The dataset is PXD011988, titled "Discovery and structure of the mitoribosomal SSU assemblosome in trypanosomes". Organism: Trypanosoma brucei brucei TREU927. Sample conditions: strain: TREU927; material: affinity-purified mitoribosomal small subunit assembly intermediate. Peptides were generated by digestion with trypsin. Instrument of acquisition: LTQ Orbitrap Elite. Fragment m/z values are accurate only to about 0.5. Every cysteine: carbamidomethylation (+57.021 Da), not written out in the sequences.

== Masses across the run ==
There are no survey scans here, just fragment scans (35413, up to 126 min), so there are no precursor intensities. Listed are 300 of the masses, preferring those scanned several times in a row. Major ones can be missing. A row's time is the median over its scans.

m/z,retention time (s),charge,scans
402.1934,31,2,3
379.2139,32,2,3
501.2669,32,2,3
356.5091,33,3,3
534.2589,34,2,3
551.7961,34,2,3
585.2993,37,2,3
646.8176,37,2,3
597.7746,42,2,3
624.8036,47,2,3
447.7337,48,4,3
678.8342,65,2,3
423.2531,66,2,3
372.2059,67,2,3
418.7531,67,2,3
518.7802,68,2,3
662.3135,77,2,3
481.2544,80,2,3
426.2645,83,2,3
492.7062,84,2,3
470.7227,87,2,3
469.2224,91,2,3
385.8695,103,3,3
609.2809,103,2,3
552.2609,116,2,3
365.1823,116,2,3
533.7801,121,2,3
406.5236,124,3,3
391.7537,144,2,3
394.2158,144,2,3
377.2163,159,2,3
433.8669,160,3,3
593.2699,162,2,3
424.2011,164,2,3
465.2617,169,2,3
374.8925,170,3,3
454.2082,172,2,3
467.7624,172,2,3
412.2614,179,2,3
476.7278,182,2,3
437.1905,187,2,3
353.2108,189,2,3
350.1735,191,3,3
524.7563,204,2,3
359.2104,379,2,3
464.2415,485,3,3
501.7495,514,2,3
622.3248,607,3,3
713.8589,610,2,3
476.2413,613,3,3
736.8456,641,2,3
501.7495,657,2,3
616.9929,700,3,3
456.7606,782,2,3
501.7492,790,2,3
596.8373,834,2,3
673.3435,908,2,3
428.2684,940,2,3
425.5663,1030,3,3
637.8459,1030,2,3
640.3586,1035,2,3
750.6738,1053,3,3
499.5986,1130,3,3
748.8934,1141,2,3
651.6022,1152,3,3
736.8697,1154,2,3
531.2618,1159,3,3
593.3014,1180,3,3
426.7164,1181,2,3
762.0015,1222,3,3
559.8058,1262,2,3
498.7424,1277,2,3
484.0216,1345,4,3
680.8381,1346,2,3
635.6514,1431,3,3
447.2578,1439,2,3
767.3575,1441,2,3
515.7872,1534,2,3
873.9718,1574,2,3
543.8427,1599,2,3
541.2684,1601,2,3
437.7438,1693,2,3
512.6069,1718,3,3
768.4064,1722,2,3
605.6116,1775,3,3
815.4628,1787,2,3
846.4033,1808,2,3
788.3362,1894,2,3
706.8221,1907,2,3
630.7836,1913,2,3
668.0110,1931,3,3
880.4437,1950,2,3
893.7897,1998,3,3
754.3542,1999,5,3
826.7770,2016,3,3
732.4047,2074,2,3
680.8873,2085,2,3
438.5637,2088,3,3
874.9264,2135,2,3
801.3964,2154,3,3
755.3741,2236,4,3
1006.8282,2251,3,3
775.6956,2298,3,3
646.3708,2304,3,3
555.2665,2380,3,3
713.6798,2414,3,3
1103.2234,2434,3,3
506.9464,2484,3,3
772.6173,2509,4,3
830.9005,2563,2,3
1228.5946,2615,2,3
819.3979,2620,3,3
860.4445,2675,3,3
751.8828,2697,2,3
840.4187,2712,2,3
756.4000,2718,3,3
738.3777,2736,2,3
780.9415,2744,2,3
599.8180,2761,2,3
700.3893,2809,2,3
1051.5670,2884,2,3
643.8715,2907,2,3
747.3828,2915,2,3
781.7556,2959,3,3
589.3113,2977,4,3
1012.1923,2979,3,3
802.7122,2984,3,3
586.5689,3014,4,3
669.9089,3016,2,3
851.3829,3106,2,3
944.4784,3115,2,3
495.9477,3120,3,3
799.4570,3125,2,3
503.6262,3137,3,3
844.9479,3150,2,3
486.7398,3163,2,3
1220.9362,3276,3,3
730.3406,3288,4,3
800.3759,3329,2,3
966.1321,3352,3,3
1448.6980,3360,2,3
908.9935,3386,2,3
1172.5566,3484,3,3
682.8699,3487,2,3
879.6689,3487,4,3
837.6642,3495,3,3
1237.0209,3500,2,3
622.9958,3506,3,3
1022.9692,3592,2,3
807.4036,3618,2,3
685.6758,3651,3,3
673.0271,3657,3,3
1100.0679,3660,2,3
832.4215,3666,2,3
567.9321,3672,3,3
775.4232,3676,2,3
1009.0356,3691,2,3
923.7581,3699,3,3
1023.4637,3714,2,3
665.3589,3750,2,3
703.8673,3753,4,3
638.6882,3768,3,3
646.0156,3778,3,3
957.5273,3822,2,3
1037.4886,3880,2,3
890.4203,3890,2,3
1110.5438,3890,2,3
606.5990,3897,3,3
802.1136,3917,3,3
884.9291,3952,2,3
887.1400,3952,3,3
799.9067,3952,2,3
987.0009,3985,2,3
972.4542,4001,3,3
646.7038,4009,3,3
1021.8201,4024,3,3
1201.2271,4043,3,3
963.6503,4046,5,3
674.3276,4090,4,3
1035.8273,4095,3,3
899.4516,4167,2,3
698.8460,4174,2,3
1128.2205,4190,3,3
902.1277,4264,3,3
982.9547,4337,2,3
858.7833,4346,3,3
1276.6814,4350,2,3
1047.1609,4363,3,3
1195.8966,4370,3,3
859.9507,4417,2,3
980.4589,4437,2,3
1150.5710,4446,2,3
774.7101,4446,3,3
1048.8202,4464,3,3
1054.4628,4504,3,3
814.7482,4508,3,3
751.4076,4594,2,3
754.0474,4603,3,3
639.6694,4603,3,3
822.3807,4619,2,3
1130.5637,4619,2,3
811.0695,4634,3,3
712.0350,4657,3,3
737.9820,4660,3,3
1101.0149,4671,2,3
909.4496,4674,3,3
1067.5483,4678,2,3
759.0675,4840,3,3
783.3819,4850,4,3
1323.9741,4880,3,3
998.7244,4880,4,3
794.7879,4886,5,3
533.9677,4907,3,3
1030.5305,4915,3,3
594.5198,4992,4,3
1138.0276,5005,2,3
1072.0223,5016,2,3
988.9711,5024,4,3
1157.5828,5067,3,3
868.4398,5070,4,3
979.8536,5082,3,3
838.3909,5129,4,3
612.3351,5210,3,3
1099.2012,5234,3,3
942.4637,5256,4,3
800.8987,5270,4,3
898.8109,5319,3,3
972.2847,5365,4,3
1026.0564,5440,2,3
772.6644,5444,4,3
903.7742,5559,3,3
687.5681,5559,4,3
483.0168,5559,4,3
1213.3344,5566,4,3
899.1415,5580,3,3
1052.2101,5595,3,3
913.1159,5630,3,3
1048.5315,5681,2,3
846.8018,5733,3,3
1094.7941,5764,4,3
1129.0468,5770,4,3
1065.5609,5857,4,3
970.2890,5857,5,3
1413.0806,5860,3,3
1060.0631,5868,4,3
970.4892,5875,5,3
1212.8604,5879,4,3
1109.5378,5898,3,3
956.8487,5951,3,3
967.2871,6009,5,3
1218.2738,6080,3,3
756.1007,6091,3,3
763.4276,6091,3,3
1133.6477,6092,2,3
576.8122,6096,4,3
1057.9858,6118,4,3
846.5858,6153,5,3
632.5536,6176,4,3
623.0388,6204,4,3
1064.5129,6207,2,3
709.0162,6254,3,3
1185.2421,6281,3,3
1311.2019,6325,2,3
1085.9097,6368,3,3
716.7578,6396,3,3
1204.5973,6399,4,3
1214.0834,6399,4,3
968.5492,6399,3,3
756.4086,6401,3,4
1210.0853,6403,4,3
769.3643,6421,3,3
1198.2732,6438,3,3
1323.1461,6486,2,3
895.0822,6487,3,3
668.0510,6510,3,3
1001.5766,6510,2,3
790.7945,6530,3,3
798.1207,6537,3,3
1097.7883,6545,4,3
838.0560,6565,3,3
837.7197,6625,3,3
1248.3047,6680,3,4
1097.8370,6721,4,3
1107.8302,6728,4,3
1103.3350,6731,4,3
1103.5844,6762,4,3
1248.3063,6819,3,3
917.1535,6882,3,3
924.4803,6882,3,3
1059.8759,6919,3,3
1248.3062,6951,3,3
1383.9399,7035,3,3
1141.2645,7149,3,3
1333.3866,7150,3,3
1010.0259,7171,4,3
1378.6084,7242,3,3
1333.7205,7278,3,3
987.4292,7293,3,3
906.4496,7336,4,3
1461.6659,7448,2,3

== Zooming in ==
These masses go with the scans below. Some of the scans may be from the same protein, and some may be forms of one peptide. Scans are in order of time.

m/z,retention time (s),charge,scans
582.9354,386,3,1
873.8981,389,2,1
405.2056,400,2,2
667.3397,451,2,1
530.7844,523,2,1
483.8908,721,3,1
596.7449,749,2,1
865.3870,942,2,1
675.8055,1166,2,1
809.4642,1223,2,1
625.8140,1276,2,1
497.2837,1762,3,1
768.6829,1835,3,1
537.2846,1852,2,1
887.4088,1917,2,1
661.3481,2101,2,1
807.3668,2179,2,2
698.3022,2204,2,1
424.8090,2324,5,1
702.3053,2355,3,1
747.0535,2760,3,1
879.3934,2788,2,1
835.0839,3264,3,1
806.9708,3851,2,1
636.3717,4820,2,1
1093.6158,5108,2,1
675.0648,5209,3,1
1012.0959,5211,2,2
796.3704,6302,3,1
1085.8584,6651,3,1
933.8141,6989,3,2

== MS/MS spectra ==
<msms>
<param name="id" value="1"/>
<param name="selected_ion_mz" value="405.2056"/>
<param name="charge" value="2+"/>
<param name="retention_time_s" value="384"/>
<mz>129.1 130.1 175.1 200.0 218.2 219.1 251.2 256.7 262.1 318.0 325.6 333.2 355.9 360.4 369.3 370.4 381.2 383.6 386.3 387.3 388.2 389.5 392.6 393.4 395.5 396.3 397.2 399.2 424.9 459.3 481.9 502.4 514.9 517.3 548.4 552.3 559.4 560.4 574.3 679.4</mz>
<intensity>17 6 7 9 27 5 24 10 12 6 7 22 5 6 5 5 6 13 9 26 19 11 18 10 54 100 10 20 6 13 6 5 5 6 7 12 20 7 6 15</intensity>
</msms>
Assigned peaks: 218.2 is y2; 333.2 is y3; 517.3 is y5; 129.1 is y1-H2O; 200.0 is y2-H2O; 387.3 is y4-NH3; 459.3 is b4-H2O; 574.3 is b5-H2O; 396.3 is prec-H2O 2+
Possible identities:
1. EYLADAK - favoured, 70%
2. none of these - outside chance, 30%
From: Mitochondrial import inner membrane translocase subunit TIM50 (30M24.165, Q586S5), if the peptide is right

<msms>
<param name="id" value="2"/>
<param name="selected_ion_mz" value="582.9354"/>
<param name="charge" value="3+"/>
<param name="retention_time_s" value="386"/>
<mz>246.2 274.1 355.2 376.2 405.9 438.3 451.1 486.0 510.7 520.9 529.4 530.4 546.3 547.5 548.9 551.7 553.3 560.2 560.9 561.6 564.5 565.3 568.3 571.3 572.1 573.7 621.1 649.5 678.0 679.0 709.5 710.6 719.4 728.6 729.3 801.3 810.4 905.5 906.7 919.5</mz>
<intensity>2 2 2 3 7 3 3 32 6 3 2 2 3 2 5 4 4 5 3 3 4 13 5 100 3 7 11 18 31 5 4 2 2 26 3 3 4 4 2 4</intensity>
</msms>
Assigned peaks: 438.3 is y3; 553.3 is y4; 709.5 is y6; 621.1 is y12 2+; 649.5 is y13 2+; 678.0 is y14 2+; 728.6 is y15 2+; 486.0 is y15 3+; 274.1 is b2-H2O; 376.2 is b3-NH3; 546.3 is b6-H2O; 919.5 is b10-H2O; 710.6 is y6 13C
Possible identities:
1. QYTGGGSGNDTGVDYKK - secure, 99%
From: Uncharacterized protein (25N14.160, Q586K1)

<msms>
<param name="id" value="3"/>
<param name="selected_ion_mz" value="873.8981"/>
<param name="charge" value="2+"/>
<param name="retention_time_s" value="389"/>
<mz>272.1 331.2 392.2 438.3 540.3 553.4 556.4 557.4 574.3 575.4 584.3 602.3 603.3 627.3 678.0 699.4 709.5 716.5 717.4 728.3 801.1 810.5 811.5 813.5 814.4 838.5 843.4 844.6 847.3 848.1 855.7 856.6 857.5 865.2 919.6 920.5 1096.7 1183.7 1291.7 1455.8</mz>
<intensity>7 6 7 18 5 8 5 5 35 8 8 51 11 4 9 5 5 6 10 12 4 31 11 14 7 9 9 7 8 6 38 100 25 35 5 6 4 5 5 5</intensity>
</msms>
Same neutral mass as scan 2, in a different charge state and at about the same time. Shared peaks include scan 2's y3, y4, y6, y14 2+ and y15 2+.
Assigned peaks: 438.3 is y3; 553.4 is y4; 709.5 is y6; 810.5 is y7; 1096.7 is y10; 1183.7 is y11; 678.0 is y14 2+; 728.3 is y15 2+; 919.6 is b10-H2O; 920.5 is b10-NH3; 1291.7 is b14-H2O; 865.2 is prec-H2O 2+; 811.5 is y7 13C
Possible identities:
1. QYTGGGSGNDTGVDYKK - secure, 99%
From: Uncharacterized protein (25N14.160, Q586K1)

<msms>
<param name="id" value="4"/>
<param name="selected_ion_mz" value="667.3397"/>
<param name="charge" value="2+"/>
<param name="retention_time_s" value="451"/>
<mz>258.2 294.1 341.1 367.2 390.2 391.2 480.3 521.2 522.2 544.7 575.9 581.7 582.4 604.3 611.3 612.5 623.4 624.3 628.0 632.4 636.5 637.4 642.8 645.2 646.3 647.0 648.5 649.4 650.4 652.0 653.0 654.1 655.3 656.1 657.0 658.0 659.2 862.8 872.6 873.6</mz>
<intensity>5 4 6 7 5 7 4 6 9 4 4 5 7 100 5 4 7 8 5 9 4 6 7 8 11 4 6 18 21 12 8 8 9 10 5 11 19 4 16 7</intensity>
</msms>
Assigned peaks: none
Possible identities: no reliable match

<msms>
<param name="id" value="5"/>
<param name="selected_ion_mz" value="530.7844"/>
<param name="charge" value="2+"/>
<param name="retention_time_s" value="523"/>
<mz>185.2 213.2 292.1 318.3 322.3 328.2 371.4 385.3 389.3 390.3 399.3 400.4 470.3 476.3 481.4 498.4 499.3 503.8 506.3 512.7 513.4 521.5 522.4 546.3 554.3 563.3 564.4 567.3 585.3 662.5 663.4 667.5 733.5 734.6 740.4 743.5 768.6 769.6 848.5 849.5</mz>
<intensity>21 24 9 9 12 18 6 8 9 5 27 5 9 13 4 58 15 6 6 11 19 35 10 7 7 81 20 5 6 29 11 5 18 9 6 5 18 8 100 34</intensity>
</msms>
Assigned peaks: 318.3 is y3; 389.3 is y4; 476.3 is y5; 563.3 is y6; 662.5 is y7; 733.5 is y8; 848.5 is y9; 481.4 is y10 2+; 213.2 is b2; 328.2 is b3; 399.3 is b4; 498.4 is b5; 585.3 is b6; 743.5 is b8; 546.3 is y6-NH3; 567.3 is b6-H2O; 185.2 is a2; 521.5 is prec-H2O 2+; 400.4 is b4 13C; 499.3 is b5 13C; 564.4 is y6 13C; 663.4 is y7 13C; 734.6 is y8 13C; 849.5 is y9 13C
Possible identities:
1. VLDAVSSAGNK - secure, 99%
From: Uncharacterized protein (25N14.160, Q586K1)

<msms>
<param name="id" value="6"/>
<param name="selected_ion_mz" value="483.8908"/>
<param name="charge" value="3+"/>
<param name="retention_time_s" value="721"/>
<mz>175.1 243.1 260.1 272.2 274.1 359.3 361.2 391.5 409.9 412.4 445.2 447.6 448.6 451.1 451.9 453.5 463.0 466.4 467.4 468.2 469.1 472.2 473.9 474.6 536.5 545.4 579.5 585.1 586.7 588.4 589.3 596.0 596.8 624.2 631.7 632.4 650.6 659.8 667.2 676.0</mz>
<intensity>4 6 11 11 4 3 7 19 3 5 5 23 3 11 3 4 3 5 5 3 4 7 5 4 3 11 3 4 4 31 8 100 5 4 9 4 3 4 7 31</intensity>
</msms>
Assigned peaks: 409.9 is y7 2+; 545.4 is y10 2+; 676.0 is y12 2+; 451.1 is y12 3+; 361.2 is b3; 632.4 is b6; 260.1 is b2 or y2; 596.0 is y11 2+ or b11 2+
Possible identities:
1. VCTEAAGCGHFIK - secure, 99%
From: ABC transporter, putative (TB927.1.4420, Q4GYD6)

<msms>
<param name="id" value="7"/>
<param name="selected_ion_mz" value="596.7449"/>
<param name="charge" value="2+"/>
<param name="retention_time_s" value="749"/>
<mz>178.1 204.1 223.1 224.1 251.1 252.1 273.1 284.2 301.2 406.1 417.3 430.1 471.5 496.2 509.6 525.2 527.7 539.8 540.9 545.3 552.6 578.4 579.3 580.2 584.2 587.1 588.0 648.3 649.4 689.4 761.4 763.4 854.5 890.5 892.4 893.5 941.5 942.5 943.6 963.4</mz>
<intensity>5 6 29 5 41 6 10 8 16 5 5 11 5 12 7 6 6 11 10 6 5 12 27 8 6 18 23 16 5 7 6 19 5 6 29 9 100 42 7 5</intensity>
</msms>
Assigned peaks: 648.3 is y6; 763.4 is y7; 892.4 is y8; 539.8 is y9 2+; 301.2 is b2; 430.1 is b3; 545.3 is b4; 284.2 is b2-NH3; 584.2 is b5-H2O; 273.1 is a2; 689.4 is a6; 588.0 is prec-H2O 2+; 649.4 is y6 13C; 893.5 is y8 13C
Possible identities:
1. NWEDGDTAER - favoured, 80%
2. none of these - outside chance, 20%
From: ABC transporter, putative (TB927.1.4420, Q4GYD6), if the peptide is right

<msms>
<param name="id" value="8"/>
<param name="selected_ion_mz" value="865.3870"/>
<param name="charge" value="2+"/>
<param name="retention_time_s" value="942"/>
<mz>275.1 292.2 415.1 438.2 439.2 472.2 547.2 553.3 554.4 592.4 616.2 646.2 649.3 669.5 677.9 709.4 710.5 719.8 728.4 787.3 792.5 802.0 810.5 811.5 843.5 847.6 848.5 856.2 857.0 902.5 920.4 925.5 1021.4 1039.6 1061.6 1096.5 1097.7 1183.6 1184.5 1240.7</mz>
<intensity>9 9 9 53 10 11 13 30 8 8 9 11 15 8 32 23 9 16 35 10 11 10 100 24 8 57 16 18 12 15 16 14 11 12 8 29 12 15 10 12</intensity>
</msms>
Relative to scan 3, the neutral mass is about 17.02 Da lighter. The peaks in common include that scan's y3, y4, y6, y7, y10, y11, y14 2+ and y15 2+.
Assigned peaks: 438.2 is y3; 553.3 is y4; 709.4 is y6; 810.5 is y7; 925.5 is y8; 1039.6 is y9; 1096.5 is y10; 1183.6 is y11; 592.4 is y11 2+; 1240.7 is y12; 649.3 is y13 2+; 677.9 is y14 2+; 728.4 is y15 2+; 275.1 is b2; 547.2 is b6; 920.4 is b10; 1021.4 is b11; 415.1 is b4-H2O; 472.2 is b5-H2O; 616.2 is b7-H2O; 787.3 is b9-H2O; 792.5 is y7-H2O or b16 2+; 439.2 is y3 13C; 554.4 is y4 13C; 710.5 is y6 13C; 811.5 is y7 13C; 1097.7 is y10 13C; 1184.5 is y11 13C
Possible identities:
1. [-17.0265]-QYTGGGSGNDTGVDYKK - secure, 99%
From: Uncharacterized protein (25N14.160, Q586K1)

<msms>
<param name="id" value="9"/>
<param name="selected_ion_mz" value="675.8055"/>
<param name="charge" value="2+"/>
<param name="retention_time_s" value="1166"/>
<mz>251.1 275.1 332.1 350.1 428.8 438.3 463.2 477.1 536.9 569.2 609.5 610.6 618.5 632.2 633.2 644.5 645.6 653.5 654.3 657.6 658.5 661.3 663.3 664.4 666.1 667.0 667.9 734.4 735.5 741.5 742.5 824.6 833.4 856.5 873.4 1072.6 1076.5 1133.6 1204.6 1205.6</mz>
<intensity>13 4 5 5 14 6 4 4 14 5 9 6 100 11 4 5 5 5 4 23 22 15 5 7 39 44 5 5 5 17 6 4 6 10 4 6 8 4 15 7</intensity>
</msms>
Assigned peaks: 275.1 is y3; 438.3 is y4; 741.5 is y6; 856.5 is y7; 428.8 is y7 2+; 1072.6 is y9; 536.9 is y9 2+; 618.5 is y10 2+; 1076.5 is b8; 1133.6 is b9; 1204.6 is b10; 609.5 is y10-H2O 2+; 251.1 is a2; 667.0 is prec-H2O 2+; 742.5 is y6 13C; 1205.6 is b10 13C
Possible identities:
1. DYTDDRFYGAK - probable, 90%
From: Mitochondrial import inner membrane translocase subunit TIM50 (30M24.165, Q586S5)

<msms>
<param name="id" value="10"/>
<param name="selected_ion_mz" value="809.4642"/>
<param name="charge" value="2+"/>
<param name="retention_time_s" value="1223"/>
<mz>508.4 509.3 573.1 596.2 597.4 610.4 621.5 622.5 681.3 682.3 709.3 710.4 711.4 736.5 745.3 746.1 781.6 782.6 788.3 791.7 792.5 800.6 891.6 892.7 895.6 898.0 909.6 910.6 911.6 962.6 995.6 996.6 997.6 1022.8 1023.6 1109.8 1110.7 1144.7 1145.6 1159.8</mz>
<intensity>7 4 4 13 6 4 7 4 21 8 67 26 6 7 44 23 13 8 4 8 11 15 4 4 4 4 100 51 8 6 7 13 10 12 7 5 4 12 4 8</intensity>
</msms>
Assigned peaks: 909.6 is y8; 1022.8 is y9; 1159.8 is y10; 745.3 is y13 2+; 596.2 is b6; 709.3 is b7; 891.6 is y8-H2O; 788.3 is b8-H2O; 681.3 is a7; 800.6 is prec-H2O 2+; 597.4 is b6 13C; 710.4 is b7 13C; 910.6 is y8 13C; 1023.6 is y9 13C
Possible identities:
1. AGVACHIPPVTVLRK - probable, 90%
From: Uncharacterized protein (25N14.160, Q586K1)

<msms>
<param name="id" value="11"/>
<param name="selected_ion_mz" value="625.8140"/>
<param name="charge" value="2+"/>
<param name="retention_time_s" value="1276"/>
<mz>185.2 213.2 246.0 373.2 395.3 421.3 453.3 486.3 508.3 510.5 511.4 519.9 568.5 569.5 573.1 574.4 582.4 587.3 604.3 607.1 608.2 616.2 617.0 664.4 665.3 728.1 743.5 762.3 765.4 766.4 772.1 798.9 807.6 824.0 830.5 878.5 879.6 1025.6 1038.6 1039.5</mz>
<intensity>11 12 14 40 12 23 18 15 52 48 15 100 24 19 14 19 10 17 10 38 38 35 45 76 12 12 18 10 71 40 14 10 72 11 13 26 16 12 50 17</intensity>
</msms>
Assigned peaks: 421.3 is y4; 508.3 is y5; 607.1 is y6; 664.4 is y7; 765.4 is y8; 878.5 is y9; 1038.6 is y10; 519.9 is y10 2+; 213.2 is b2; 373.2 is b3; 486.3 is b4; 587.3 is b5; 743.5 is b7; 830.5 is b8; 185.2 is a2; 617.0 is prec-H2O 2+; 665.3 is y7 13C; 766.4 is y8 13C; 879.6 is y9 13C; 1039.5 is y10 13C
Possible identities:
1. LVCITGVSGCGK - secure, 99%
From: ABC transporter, putative (TB927.1.4420, Q4GYD6)

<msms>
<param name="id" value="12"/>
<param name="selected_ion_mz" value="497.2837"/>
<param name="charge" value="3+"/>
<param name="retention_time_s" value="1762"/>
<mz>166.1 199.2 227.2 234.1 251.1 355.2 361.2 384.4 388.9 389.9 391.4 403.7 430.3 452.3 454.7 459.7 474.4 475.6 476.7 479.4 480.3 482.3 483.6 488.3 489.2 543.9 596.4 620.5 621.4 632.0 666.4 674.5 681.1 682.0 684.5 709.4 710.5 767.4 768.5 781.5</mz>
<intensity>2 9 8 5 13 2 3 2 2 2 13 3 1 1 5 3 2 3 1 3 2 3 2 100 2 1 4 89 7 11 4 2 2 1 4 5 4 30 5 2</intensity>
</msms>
Assigned peaks: 488.3 is y4; 684.5 is y6; 781.5 is y7; 391.4 is y7 2+; 632.0 is y11 2+; 709.4 is b7; 355.2 is b7 2+; 403.7 is b8 2+; 666.4 is y6-H2O; 489.2 is y4 13C
Possible identities:
1. AGVACHIPPVTVLR - secure, 99%
From: Uncharacterized protein (25N14.160, Q586K1)

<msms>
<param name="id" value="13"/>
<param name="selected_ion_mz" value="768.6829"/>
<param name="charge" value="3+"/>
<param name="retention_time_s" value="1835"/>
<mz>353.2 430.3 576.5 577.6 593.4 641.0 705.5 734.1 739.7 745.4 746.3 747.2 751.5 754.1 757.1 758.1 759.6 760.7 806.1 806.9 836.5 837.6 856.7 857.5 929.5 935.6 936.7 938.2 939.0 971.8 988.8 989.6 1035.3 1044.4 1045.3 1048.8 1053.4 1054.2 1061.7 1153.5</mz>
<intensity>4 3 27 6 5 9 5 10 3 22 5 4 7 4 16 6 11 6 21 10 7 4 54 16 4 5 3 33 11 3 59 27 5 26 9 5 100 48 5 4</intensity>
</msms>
Assigned peaks: 705.5 is y6; 353.2 is y6 2+; 576.5 is y10 2+; 641.0 is y11 2+; 806.1 is y14 2+; 856.7 is y15 2+; 938.2 is y16 2+; 988.8 is y17 2+; 1053.4 is y18 2+; 745.4 is y19 3+; 430.3 is b4; 593.4 is b5; 1153.5 is b10; 734.1 is y12 2+ or b13-H2O 2+; 1044.4 is y18-H2O 2+ or y18-NH3 2+
Possible identities:
1. AKETYTSGWEPFSDRGEMGR - secure, 99%
From: Uncharacterized protein (25N14.160, Q586K1)

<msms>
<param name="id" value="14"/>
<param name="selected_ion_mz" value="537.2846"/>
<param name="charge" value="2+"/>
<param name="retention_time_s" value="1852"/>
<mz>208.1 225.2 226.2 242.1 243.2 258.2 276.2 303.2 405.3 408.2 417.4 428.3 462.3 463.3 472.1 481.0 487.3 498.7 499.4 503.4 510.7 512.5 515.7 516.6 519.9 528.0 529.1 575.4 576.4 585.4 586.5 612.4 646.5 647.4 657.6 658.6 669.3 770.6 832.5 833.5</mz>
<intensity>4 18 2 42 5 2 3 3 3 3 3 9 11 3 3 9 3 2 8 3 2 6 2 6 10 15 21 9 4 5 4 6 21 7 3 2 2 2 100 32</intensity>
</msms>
Assigned peaks: 276.2 is y2; 405.3 is y3; 462.3 is y4; 575.4 is y5; 646.5 is y6; 832.5 is y7; 481.0 is y8 2+; 242.1 is b2; 428.3 is b3; 499.4 is b4; 612.4 is b5; 258.2 is y2-H2O; 225.2 is b2-NH3; 463.3 is y4 13C; 576.4 is y5 13C; 647.4 is y6 13C; 833.5 is y7 13C
Possible identities:
1. LQWALGEEK - secure, 99%
From: Uncharacterized protein (25N14.160, Q586K1)

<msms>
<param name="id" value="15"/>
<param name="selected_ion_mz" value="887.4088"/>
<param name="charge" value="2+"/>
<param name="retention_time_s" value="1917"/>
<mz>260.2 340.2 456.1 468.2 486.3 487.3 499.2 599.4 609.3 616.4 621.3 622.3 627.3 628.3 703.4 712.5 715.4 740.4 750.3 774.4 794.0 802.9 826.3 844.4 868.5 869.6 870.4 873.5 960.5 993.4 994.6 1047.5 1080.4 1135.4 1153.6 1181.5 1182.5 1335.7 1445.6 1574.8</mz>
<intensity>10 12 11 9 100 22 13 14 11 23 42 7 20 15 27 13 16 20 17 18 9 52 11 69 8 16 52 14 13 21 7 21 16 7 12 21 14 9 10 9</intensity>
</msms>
Assigned peaks: 621.3 is y5; 750.3 is y6; 993.4 is y8; 1080.4 is y9; 1181.5 is y10; 1445.6 is y12; 1574.8 is y13; 1153.6 is b10; 1135.4 is b10-H2O; 622.3 is y5 13C; 994.6 is y8 13C; 1182.5 is y10 13C
Possible identities:
1. AKETYTSGWEPFSDR - secure, 99%
From: Uncharacterized protein (25N14.160, Q586K1)

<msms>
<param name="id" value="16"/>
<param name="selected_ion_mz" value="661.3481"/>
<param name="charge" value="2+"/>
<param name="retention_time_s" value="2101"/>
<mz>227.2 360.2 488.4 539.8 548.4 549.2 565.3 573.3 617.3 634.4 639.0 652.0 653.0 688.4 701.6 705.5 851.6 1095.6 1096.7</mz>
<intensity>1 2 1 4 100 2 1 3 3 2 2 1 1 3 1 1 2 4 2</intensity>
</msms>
Assigned peaks: 360.2 is y3; 488.4 is y4; 617.3 is y5; 688.4 is y6; 851.6 is y7; 1095.6 is y9; 548.4 is y9 2+; 227.2 is b2; 634.4 is b5; 705.5 is b6; 1096.7 is y9 13C
Possible identities:
1. LLPFYAEQQGR - secure, 99%
From: Uncharacterized protein (25N14.160, Q586K1)

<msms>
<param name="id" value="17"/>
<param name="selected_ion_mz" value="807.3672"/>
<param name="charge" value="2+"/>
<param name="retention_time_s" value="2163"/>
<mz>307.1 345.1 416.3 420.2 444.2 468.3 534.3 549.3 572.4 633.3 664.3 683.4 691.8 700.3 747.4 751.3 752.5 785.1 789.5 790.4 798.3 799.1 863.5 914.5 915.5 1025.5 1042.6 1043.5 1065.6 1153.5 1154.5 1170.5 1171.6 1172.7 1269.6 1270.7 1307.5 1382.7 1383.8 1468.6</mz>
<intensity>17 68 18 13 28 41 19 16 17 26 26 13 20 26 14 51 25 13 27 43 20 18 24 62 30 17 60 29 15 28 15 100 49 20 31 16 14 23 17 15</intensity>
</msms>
Assigned peaks: 307.1 is y2; 420.2 is y3; 549.3 is y4; 664.3 is y5; 751.3 is y6; 914.5 is y7; 1042.6 is y8; 1170.5 is y9; 1269.6 is y10; 1382.7 is y11; 691.8 is y11 2+; 345.1 is b3; 444.2 is b4; 572.4 is b5; 700.3 is b6; 863.5 is b7; 1065.6 is b9; 1307.5 is b11; 1025.5 is y8-NH3; 1153.5 is y9-NH3; 683.4 is b6-NH3; 416.3 is a4; 798.3 is prec-H2O 2+; 752.5 is y6 13C; 915.5 is y7 13C; 1043.5 is y8 13C; 1154.5 is y9-NH3 13C; 1171.6 is y9 13C; 1270.7 is y10 13C; 1383.8 is y11 13C
Possible identities:
1. ACLVQQYSDELCK - secure, 99%
From: ABC transporter, putative (TB927.1.4420, Q4GYD6)

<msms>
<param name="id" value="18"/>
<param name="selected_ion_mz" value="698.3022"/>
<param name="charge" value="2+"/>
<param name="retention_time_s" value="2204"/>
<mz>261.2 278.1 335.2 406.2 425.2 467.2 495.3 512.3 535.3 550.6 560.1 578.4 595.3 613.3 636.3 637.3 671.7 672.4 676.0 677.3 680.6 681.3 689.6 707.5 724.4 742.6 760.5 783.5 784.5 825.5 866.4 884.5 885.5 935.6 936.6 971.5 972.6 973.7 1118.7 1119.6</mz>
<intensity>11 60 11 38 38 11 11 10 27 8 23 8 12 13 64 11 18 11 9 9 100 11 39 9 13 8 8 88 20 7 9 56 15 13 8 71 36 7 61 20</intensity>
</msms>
Assigned peaks: 335.2 is y2; 406.2 is y3; 535.3 is y4; 636.3 is y5; 783.5 is y6; 884.5 is y7; 971.5 is y8; 1118.7 is y9; 560.1 is y9 2+; 278.1 is b2; 425.2 is b3; 512.3 is b4; 613.3 is b5; 760.5 is b6; 866.4 is y7-H2O; 261.2 is b2-NH3; 495.3 is b4-NH3; 595.3 is b5-H2O; 742.6 is b6-H2O; 689.6 is prec-H2O 2+; 637.3 is y5 13C; 784.5 is y6 13C; 885.5 is y7 13C; 972.6 is y8 13C; 1119.6 is y9 13C
Possible identities:
1. YNFSTFTEACR - secure, 99%
From: Uncharacterized protein (25N14.160, Q586K1)

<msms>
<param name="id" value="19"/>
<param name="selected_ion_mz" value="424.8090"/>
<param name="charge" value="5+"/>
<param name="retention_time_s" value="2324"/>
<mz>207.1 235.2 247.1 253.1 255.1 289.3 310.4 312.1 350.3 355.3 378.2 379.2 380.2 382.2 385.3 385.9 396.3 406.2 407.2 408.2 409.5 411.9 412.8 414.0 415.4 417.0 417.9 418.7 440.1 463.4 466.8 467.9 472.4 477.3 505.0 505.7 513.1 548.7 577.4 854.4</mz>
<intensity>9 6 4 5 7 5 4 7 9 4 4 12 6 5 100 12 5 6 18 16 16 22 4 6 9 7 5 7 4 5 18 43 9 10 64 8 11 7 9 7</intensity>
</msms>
Assigned peaks: 312.1 is y2; 472.4 is y8 2+; 577.4 is y10 2+; 385.3 is y10 3+; 466.8 is y12 3+; 505.0 is y13 3+; 235.2 is b2; 477.3 is b4; 854.4 is b7; 207.1 is a2
Possible identities:
1. AYELMDMLPLHHSVGNHR - favoured, 80%
2. none of these - outside chance, 20%
From: Uncharacterized protein (25N14.160, Q586K1), if the peptide is right

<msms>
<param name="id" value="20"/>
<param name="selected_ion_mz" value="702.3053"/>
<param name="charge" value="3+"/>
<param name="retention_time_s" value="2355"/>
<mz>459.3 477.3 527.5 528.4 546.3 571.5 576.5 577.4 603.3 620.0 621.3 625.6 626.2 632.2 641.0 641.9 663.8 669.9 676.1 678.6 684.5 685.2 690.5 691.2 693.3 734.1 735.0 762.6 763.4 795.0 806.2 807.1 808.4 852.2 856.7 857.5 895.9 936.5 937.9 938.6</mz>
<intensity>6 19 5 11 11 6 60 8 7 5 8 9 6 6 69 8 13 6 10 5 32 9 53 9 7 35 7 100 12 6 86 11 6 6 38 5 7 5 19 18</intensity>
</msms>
Compared with scan 13, this peptide measures about 199.13 Da lighter. Shared peaks include scan 13's y10 2+, y11 2+, y14 2+ and y15 2+.
Assigned peaks: 576.5 is y10 2+; 641.0 is y11 2+; 734.1 is y12 2+; 762.6 is y13 2+; 806.2 is y14 2+; 856.7 is y15 2+; 625.6 is y16 3+; 477.3 is b4-H2O; 621.3 is b6-H2O
Possible identities:
1. ETYTSGWEPFSDRGEMGR - secure, 99%
From: Uncharacterized protein (25N14.160, Q586K1)

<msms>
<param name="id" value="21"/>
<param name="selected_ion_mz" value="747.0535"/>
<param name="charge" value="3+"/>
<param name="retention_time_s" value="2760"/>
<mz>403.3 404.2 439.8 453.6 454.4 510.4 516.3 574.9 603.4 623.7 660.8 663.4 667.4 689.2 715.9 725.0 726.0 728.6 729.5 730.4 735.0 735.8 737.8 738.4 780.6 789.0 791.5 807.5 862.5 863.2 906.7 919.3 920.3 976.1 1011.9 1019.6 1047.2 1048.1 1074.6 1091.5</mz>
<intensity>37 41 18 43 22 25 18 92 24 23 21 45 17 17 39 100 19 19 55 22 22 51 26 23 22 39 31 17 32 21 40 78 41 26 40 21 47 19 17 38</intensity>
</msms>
Assigned peaks: none
Possible identities: none found

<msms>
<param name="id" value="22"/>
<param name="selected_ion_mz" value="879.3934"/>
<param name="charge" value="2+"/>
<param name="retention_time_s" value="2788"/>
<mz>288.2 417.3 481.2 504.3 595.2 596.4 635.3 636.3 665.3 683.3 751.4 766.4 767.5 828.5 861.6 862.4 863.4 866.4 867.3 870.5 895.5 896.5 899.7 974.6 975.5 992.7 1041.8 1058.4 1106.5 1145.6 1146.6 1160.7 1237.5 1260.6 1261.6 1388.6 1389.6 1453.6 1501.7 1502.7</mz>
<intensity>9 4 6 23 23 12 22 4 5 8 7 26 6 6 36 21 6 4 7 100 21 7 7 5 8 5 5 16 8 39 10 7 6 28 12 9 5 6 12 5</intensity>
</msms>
Assigned peaks: 288.2 is y2; 417.3 is y3; 504.3 is y4; 635.3 is y5; 766.4 is y6; 895.5 is y7; 1058.4 is y8; 1145.6 is y9; 1260.6 is y10; 1388.6 is y11; 1501.7 is y12; 751.4 is y12 2+; 863.4 is b7; 992.7 is b8; 481.2 is b4-NH3; 595.2 is b5-H2O; 683.3 is b6-NH3; 974.6 is b8-H2O; 975.5 is b8-NH3; 1106.5 is b9-NH3; 1237.5 is b10-NH3; 1453.6 is b12-NH3; 870.5 is prec-H2O 2+; 636.3 is y5 13C; 767.5 is y6 13C; 896.5 is y7 13C; 1146.6 is y9 13C; 1261.6 is y10 13C; 1389.6 is y11 13C; 1502.7 is y12 13C
Possible identities:
1. QQLQDSYEMMSELR - secure, 99%
From: Uncharacterized protein (25N14.160, Q586K1)

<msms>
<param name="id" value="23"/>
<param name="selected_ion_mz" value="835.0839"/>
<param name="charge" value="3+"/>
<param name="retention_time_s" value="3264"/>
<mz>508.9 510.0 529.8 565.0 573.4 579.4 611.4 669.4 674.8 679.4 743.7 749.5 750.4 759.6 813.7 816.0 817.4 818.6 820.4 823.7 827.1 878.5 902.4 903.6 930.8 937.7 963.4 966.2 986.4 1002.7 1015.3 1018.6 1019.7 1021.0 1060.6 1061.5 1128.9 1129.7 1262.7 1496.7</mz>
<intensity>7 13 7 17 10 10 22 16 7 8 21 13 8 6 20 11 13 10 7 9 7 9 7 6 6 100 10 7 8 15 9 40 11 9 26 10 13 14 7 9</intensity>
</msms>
Assigned peaks: 579.4 is y5; 749.5 is y7; 820.4 is y8; 1018.6 is y10; 510.0 is y10 2+; 1262.7 is y12; 937.7 is y18 2+; 902.4 is b8; 565.0 is b10 2+; 743.7 is b13 2+; 963.4 is b18 2+; 1021.0 is b19 2+; 1128.9 is b21 2+; 1129.7 is y11-H2O; 611.4 is b5-H2O; 750.4 is y7 13C; 1019.7 is y10 13C
Possible identities:
1. ALFHCSSVLLLDEPTAGLDSETK - probable, 90%
From: ABC transporter, putative (TB927.1.4420, Q4GYD6)

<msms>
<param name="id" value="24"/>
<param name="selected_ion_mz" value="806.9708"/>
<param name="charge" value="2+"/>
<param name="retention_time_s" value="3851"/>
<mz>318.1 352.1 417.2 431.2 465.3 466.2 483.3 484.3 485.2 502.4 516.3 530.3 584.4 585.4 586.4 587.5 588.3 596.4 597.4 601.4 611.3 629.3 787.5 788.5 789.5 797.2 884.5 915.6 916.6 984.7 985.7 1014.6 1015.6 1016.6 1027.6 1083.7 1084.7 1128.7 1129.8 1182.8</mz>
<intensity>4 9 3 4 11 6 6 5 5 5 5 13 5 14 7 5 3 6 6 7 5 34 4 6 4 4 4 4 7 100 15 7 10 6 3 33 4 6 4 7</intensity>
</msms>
Assigned peaks: 587.5 is y5; 984.7 is y10; 1083.7 is y11; 1182.8 is y12; 431.2 is b4; 530.3 is b5; 629.3 is b6; 884.5 is b9; 611.3 is b6-H2O; 502.4 is a5; 601.4 is a6; 985.7 is y10 13C; 1084.7 is y11 13C
Possible identities:
1. LGEMVVPSAAATILLK - probable, 90%
From: Uncharacterized protein (25N14.160, Q586K1)

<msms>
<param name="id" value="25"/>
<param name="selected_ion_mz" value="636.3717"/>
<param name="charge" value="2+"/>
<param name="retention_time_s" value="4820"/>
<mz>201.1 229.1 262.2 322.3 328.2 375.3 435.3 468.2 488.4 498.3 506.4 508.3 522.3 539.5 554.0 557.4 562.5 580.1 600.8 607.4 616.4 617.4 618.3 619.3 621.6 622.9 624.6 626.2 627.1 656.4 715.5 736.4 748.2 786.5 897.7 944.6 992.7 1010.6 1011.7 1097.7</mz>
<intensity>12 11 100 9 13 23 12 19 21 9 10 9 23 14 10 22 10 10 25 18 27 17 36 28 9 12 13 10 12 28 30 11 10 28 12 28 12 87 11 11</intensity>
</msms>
Assigned peaks: 262.2 is y2; 375.3 is y3; 488.4 is y4; 616.4 is y5; 715.5 is y6; 786.5 is y7; 944.6 is y9; 522.3 is y10 2+; 229.1 is b2; 328.2 is b3; 557.4 is b6; 656.4 is b7; 897.7 is b9; 1010.6 is b10; 1097.7 is b11; 992.7 is b10-H2O; 201.1 is a2; 1011.7 is b10 13C
Possible identities:
1. DIVSAAVQLLSR - secure, 99%
From: Flavin-containing monooxygenase (Tb05.30H13.700, Q57VB0)

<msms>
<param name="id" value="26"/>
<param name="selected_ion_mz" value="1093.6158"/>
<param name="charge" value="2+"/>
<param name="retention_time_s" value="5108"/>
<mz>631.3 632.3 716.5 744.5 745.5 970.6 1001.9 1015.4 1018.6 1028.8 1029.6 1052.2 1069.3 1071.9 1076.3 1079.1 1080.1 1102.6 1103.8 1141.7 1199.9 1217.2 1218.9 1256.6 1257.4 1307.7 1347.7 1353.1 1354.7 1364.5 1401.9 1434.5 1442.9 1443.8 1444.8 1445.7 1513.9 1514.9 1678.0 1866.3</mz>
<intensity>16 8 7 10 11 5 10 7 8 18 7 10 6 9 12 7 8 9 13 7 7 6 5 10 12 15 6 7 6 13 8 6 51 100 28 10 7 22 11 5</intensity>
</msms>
Assigned peaks: 1102.6 is y9; 1442.9 is y12; 1513.9 is y13; 744.5 is b7; 970.6 is b9; 716.5 is a7
Possible identities:
1. LLLGLYAPENPNTLLLEFR - uncertain, 60%
2. none of these - uncertain, 40%
From: ABC transporter, putative (TB927.1.4420, Q4GYD6), if the peptide is right

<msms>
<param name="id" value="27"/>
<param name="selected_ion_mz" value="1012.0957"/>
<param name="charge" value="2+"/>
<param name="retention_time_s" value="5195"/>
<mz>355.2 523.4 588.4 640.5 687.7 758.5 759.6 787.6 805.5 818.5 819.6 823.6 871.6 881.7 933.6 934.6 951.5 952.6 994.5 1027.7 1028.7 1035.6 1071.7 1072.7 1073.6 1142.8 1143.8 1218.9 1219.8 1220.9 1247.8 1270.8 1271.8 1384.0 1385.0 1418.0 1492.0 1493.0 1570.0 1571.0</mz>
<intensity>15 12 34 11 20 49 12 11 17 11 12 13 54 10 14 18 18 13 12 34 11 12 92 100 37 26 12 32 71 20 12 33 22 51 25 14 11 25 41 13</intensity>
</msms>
Assigned peaks: 588.4 is y5; 687.7 is y6; 758.5 is y7; 871.6 is y8; 1027.7 is y10; 1142.8 is y11; 1270.8 is y12; 1384.0 is y13; 1570.0 is y15; 355.2 is b3; 640.5 is b6; 881.7 is b8; 523.4 is b5-H2O; 1035.6 is b10-H2O; 1247.8 is b12-H2O; 1418.0 is b14-H2O; 759.6 is y7 13C; 1028.7 is y10 13C; 1143.8 is y11 13C; 1271.8 is y12 13C; 1385.0 is y13 13C; 1571.0 is y15 13C
Possible identities:
1. LQLVSVLQDGVLAVDVLNK - secure, 99%
From: Uncharacterized protein (25N14.160, Q586K1)

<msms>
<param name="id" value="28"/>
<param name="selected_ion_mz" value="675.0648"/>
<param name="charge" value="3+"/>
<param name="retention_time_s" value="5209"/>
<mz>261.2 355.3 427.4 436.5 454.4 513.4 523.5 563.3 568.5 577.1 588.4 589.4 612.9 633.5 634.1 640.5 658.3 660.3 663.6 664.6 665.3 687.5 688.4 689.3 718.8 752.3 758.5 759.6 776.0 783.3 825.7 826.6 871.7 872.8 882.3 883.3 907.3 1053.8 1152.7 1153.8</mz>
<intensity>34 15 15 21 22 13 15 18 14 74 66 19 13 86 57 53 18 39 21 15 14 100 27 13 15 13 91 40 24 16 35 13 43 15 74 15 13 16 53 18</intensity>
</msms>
The same neutral mass as scan 27, at another charge and at about the same time. The peaks in common include that scan's b3, b6, y5, y6, y7 and y8.
Assigned peaks: 261.2 is y2; 588.4 is y5; 687.5 is y6; 758.5 is y7; 871.7 is y8; 355.3 is b3; 454.4 is b4; 640.5 is b6; 1053.8 is b10; 1152.7 is b11; 577.1 is b11 2+; 633.5 is b12 2+; 718.8 is b14 2+; 776.0 is b15 2+; 825.7 is b16 2+; 882.3 is b17 2+; 523.5 is b5-H2O; 589.4 is y5 13C; 688.4 is y6 13C; 759.6 is y7 13C; 872.8 is y8 13C; 1153.8 is b11 13C
Possible identities:
1. LQLVSVLQDGVLAVDVLNK - secure, 99%
From: Uncharacterized protein (25N14.160, Q586K1)

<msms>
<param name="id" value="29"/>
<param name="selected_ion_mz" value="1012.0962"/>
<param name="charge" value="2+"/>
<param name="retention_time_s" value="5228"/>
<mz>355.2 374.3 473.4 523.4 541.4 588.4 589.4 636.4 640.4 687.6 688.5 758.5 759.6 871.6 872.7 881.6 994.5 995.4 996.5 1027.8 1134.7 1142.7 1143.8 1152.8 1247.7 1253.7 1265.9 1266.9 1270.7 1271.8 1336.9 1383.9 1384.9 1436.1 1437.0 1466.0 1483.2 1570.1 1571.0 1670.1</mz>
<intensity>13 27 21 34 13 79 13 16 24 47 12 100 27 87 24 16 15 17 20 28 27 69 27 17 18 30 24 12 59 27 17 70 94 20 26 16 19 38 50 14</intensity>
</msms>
Same precursor as scan 27. Shared peaks include that scan's y6, y7, y8, y10, y11, y12, y13 and y15.
Assigned peaks: 374.3 is y3; 473.4 is y4; 588.4 is y5; 687.6 is y6; 758.5 is y7; 871.6 is y8; 1027.8 is y10; 1142.7 is y11; 1270.7 is y12; 1383.9 is y13; 1570.1 is y15; 355.2 is b3; 541.4 is b5; 640.4 is b6; 881.6 is b8; 996.5 is b9; 1152.8 is b11; 1265.9 is b12; 1336.9 is b13; 1436.1 is b14; 1253.7 is y12-NH3; 523.4 is b5-H2O; 1134.7 is b11-H2O; 589.4 is y5 13C; 688.5 is y6 13C; 759.6 is y7 13C; 872.7 is y8 13C; 1143.8 is y11 13C; 1266.9 is b12 13C; 1271.8 is y12 13C
Possible identities:
1. LQLVSVLQDGVLAVDVLNK - secure, 99%
From: Uncharacterized protein (25N14.160, Q586K1)

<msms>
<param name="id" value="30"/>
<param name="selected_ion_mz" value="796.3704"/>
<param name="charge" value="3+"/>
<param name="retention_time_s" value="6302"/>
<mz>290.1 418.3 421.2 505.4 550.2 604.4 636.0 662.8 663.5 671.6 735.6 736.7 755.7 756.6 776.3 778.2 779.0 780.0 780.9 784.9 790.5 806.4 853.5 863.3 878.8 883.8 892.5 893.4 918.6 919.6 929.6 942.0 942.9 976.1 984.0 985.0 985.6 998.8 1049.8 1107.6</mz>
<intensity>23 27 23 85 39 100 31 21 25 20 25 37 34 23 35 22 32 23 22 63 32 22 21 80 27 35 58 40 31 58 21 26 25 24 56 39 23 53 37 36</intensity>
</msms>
Assigned peaks: none
Possible identities: no reliable match

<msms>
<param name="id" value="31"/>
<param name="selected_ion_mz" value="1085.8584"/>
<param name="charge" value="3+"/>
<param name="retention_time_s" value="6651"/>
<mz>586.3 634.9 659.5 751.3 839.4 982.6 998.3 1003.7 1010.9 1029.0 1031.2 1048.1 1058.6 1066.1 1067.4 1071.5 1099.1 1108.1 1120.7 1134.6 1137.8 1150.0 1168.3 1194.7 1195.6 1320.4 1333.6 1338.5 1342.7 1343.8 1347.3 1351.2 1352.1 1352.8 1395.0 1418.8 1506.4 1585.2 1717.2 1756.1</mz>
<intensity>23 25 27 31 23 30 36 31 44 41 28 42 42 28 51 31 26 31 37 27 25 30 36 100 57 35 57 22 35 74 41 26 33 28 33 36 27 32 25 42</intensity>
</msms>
Assigned peaks: none
Possible identities: unassigned

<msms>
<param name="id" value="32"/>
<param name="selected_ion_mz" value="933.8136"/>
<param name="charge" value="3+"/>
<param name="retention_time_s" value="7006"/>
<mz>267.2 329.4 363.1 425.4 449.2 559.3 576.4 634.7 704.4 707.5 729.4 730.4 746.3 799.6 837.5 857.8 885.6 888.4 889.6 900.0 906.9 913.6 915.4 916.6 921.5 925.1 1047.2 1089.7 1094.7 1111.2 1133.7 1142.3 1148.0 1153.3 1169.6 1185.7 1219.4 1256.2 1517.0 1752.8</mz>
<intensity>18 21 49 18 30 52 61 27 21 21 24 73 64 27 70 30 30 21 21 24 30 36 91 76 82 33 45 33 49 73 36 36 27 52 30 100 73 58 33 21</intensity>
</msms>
Assigned peaks: none
Possible identities: no reliable match

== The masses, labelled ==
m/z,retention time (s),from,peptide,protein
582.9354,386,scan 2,QYTGGGSGNDTGVDYKK,25N14.160
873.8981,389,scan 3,QYTGGGSGNDTGVDYKK,25N14.160
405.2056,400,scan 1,EYLADAK (uncertain),"30M24.165, if the peptide is right"
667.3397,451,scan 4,no label,-
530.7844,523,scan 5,VLDAVSSAGNK,25N14.160
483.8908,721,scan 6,VCTEAAGCGHFIK,"ABC transporter, putative (Q4GYD6)"
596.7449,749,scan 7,NWEDGDTAER (uncertain),"ABC transporter, putative (Q4GYD6), if the peptide is right"
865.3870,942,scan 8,[-17.0265]-QYTGGGSGNDTGVDYKK,25N14.160
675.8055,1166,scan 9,DYTDDRFYGAK,30M24.165
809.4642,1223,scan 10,AGVACHIPPVTVLRK,25N14.160
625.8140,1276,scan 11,LVCITGVSGCGK,"ABC transporter, putative (Q4GYD6)"
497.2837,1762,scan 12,AGVACHIPPVTVLR,25N14.160
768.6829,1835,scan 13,AKETYTSGWEPFSDRGEMGR,25N14.160
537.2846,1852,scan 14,LQWALGEEK,25N14.160
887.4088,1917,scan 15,AKETYTSGWEPFSDR,25N14.160
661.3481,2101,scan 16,LLPFYAEQQGR,25N14.160
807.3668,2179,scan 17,ACLVQQYSDELCK,"ABC transporter, putative (Q4GYD6)"
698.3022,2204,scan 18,YNFSTFTEACR,25N14.160
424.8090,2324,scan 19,AYELMDMLPLHHSVGNHR (uncertain),"25N14.160, if the peptide is right"
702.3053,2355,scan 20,ETYTSGWEPFSDRGEMGR,25N14.160
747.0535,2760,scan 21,no label,-
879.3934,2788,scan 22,QQLQDSYEMMSELR,25N14.160
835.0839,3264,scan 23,ALFHCSSVLLLDEPTAGLDSETK,"ABC transporter, putative (Q4GYD6)"
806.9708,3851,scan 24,LGEMVVPSAAATILLK,25N14.160
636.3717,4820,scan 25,DIVSAAVQLLSR,Tb05.30H13.700
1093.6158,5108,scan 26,LLLGLYAPENPNTLLLEFR (uncertain),"ABC transporter, putative (Q4GYD6), if the peptide is right"
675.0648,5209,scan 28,LQLVSVLQDGVLAVDVLNK,25N14.160
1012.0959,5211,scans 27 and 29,LQLVSVLQDGVLAVDVLNK,25N14.160
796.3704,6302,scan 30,no label,-
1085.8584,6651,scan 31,no label,-
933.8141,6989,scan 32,no label,-

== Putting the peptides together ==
- Scans 2, 3, 5, 8, 10, 12, 13, 14, 15, 16, 18, 20, 22, 24, 27, 28 and 29: 13 peptides of Uncharacterized protein (25N14.160, Q586K1). These scans cover residues 160-212, 248-276, 297-310, 313-342 and 345-361 of its 1039 residues. Scan 19 may belong here too.
- Scans 6, 11, 17 and 23: 4 peptides of ABC transporter, putative (TB927.1.4420, Q4GYD6). These scans cover residues 100-112, 724-735, 836-848 and 885-907 of its 945 residues. Scans 7 and 26 may belong here too.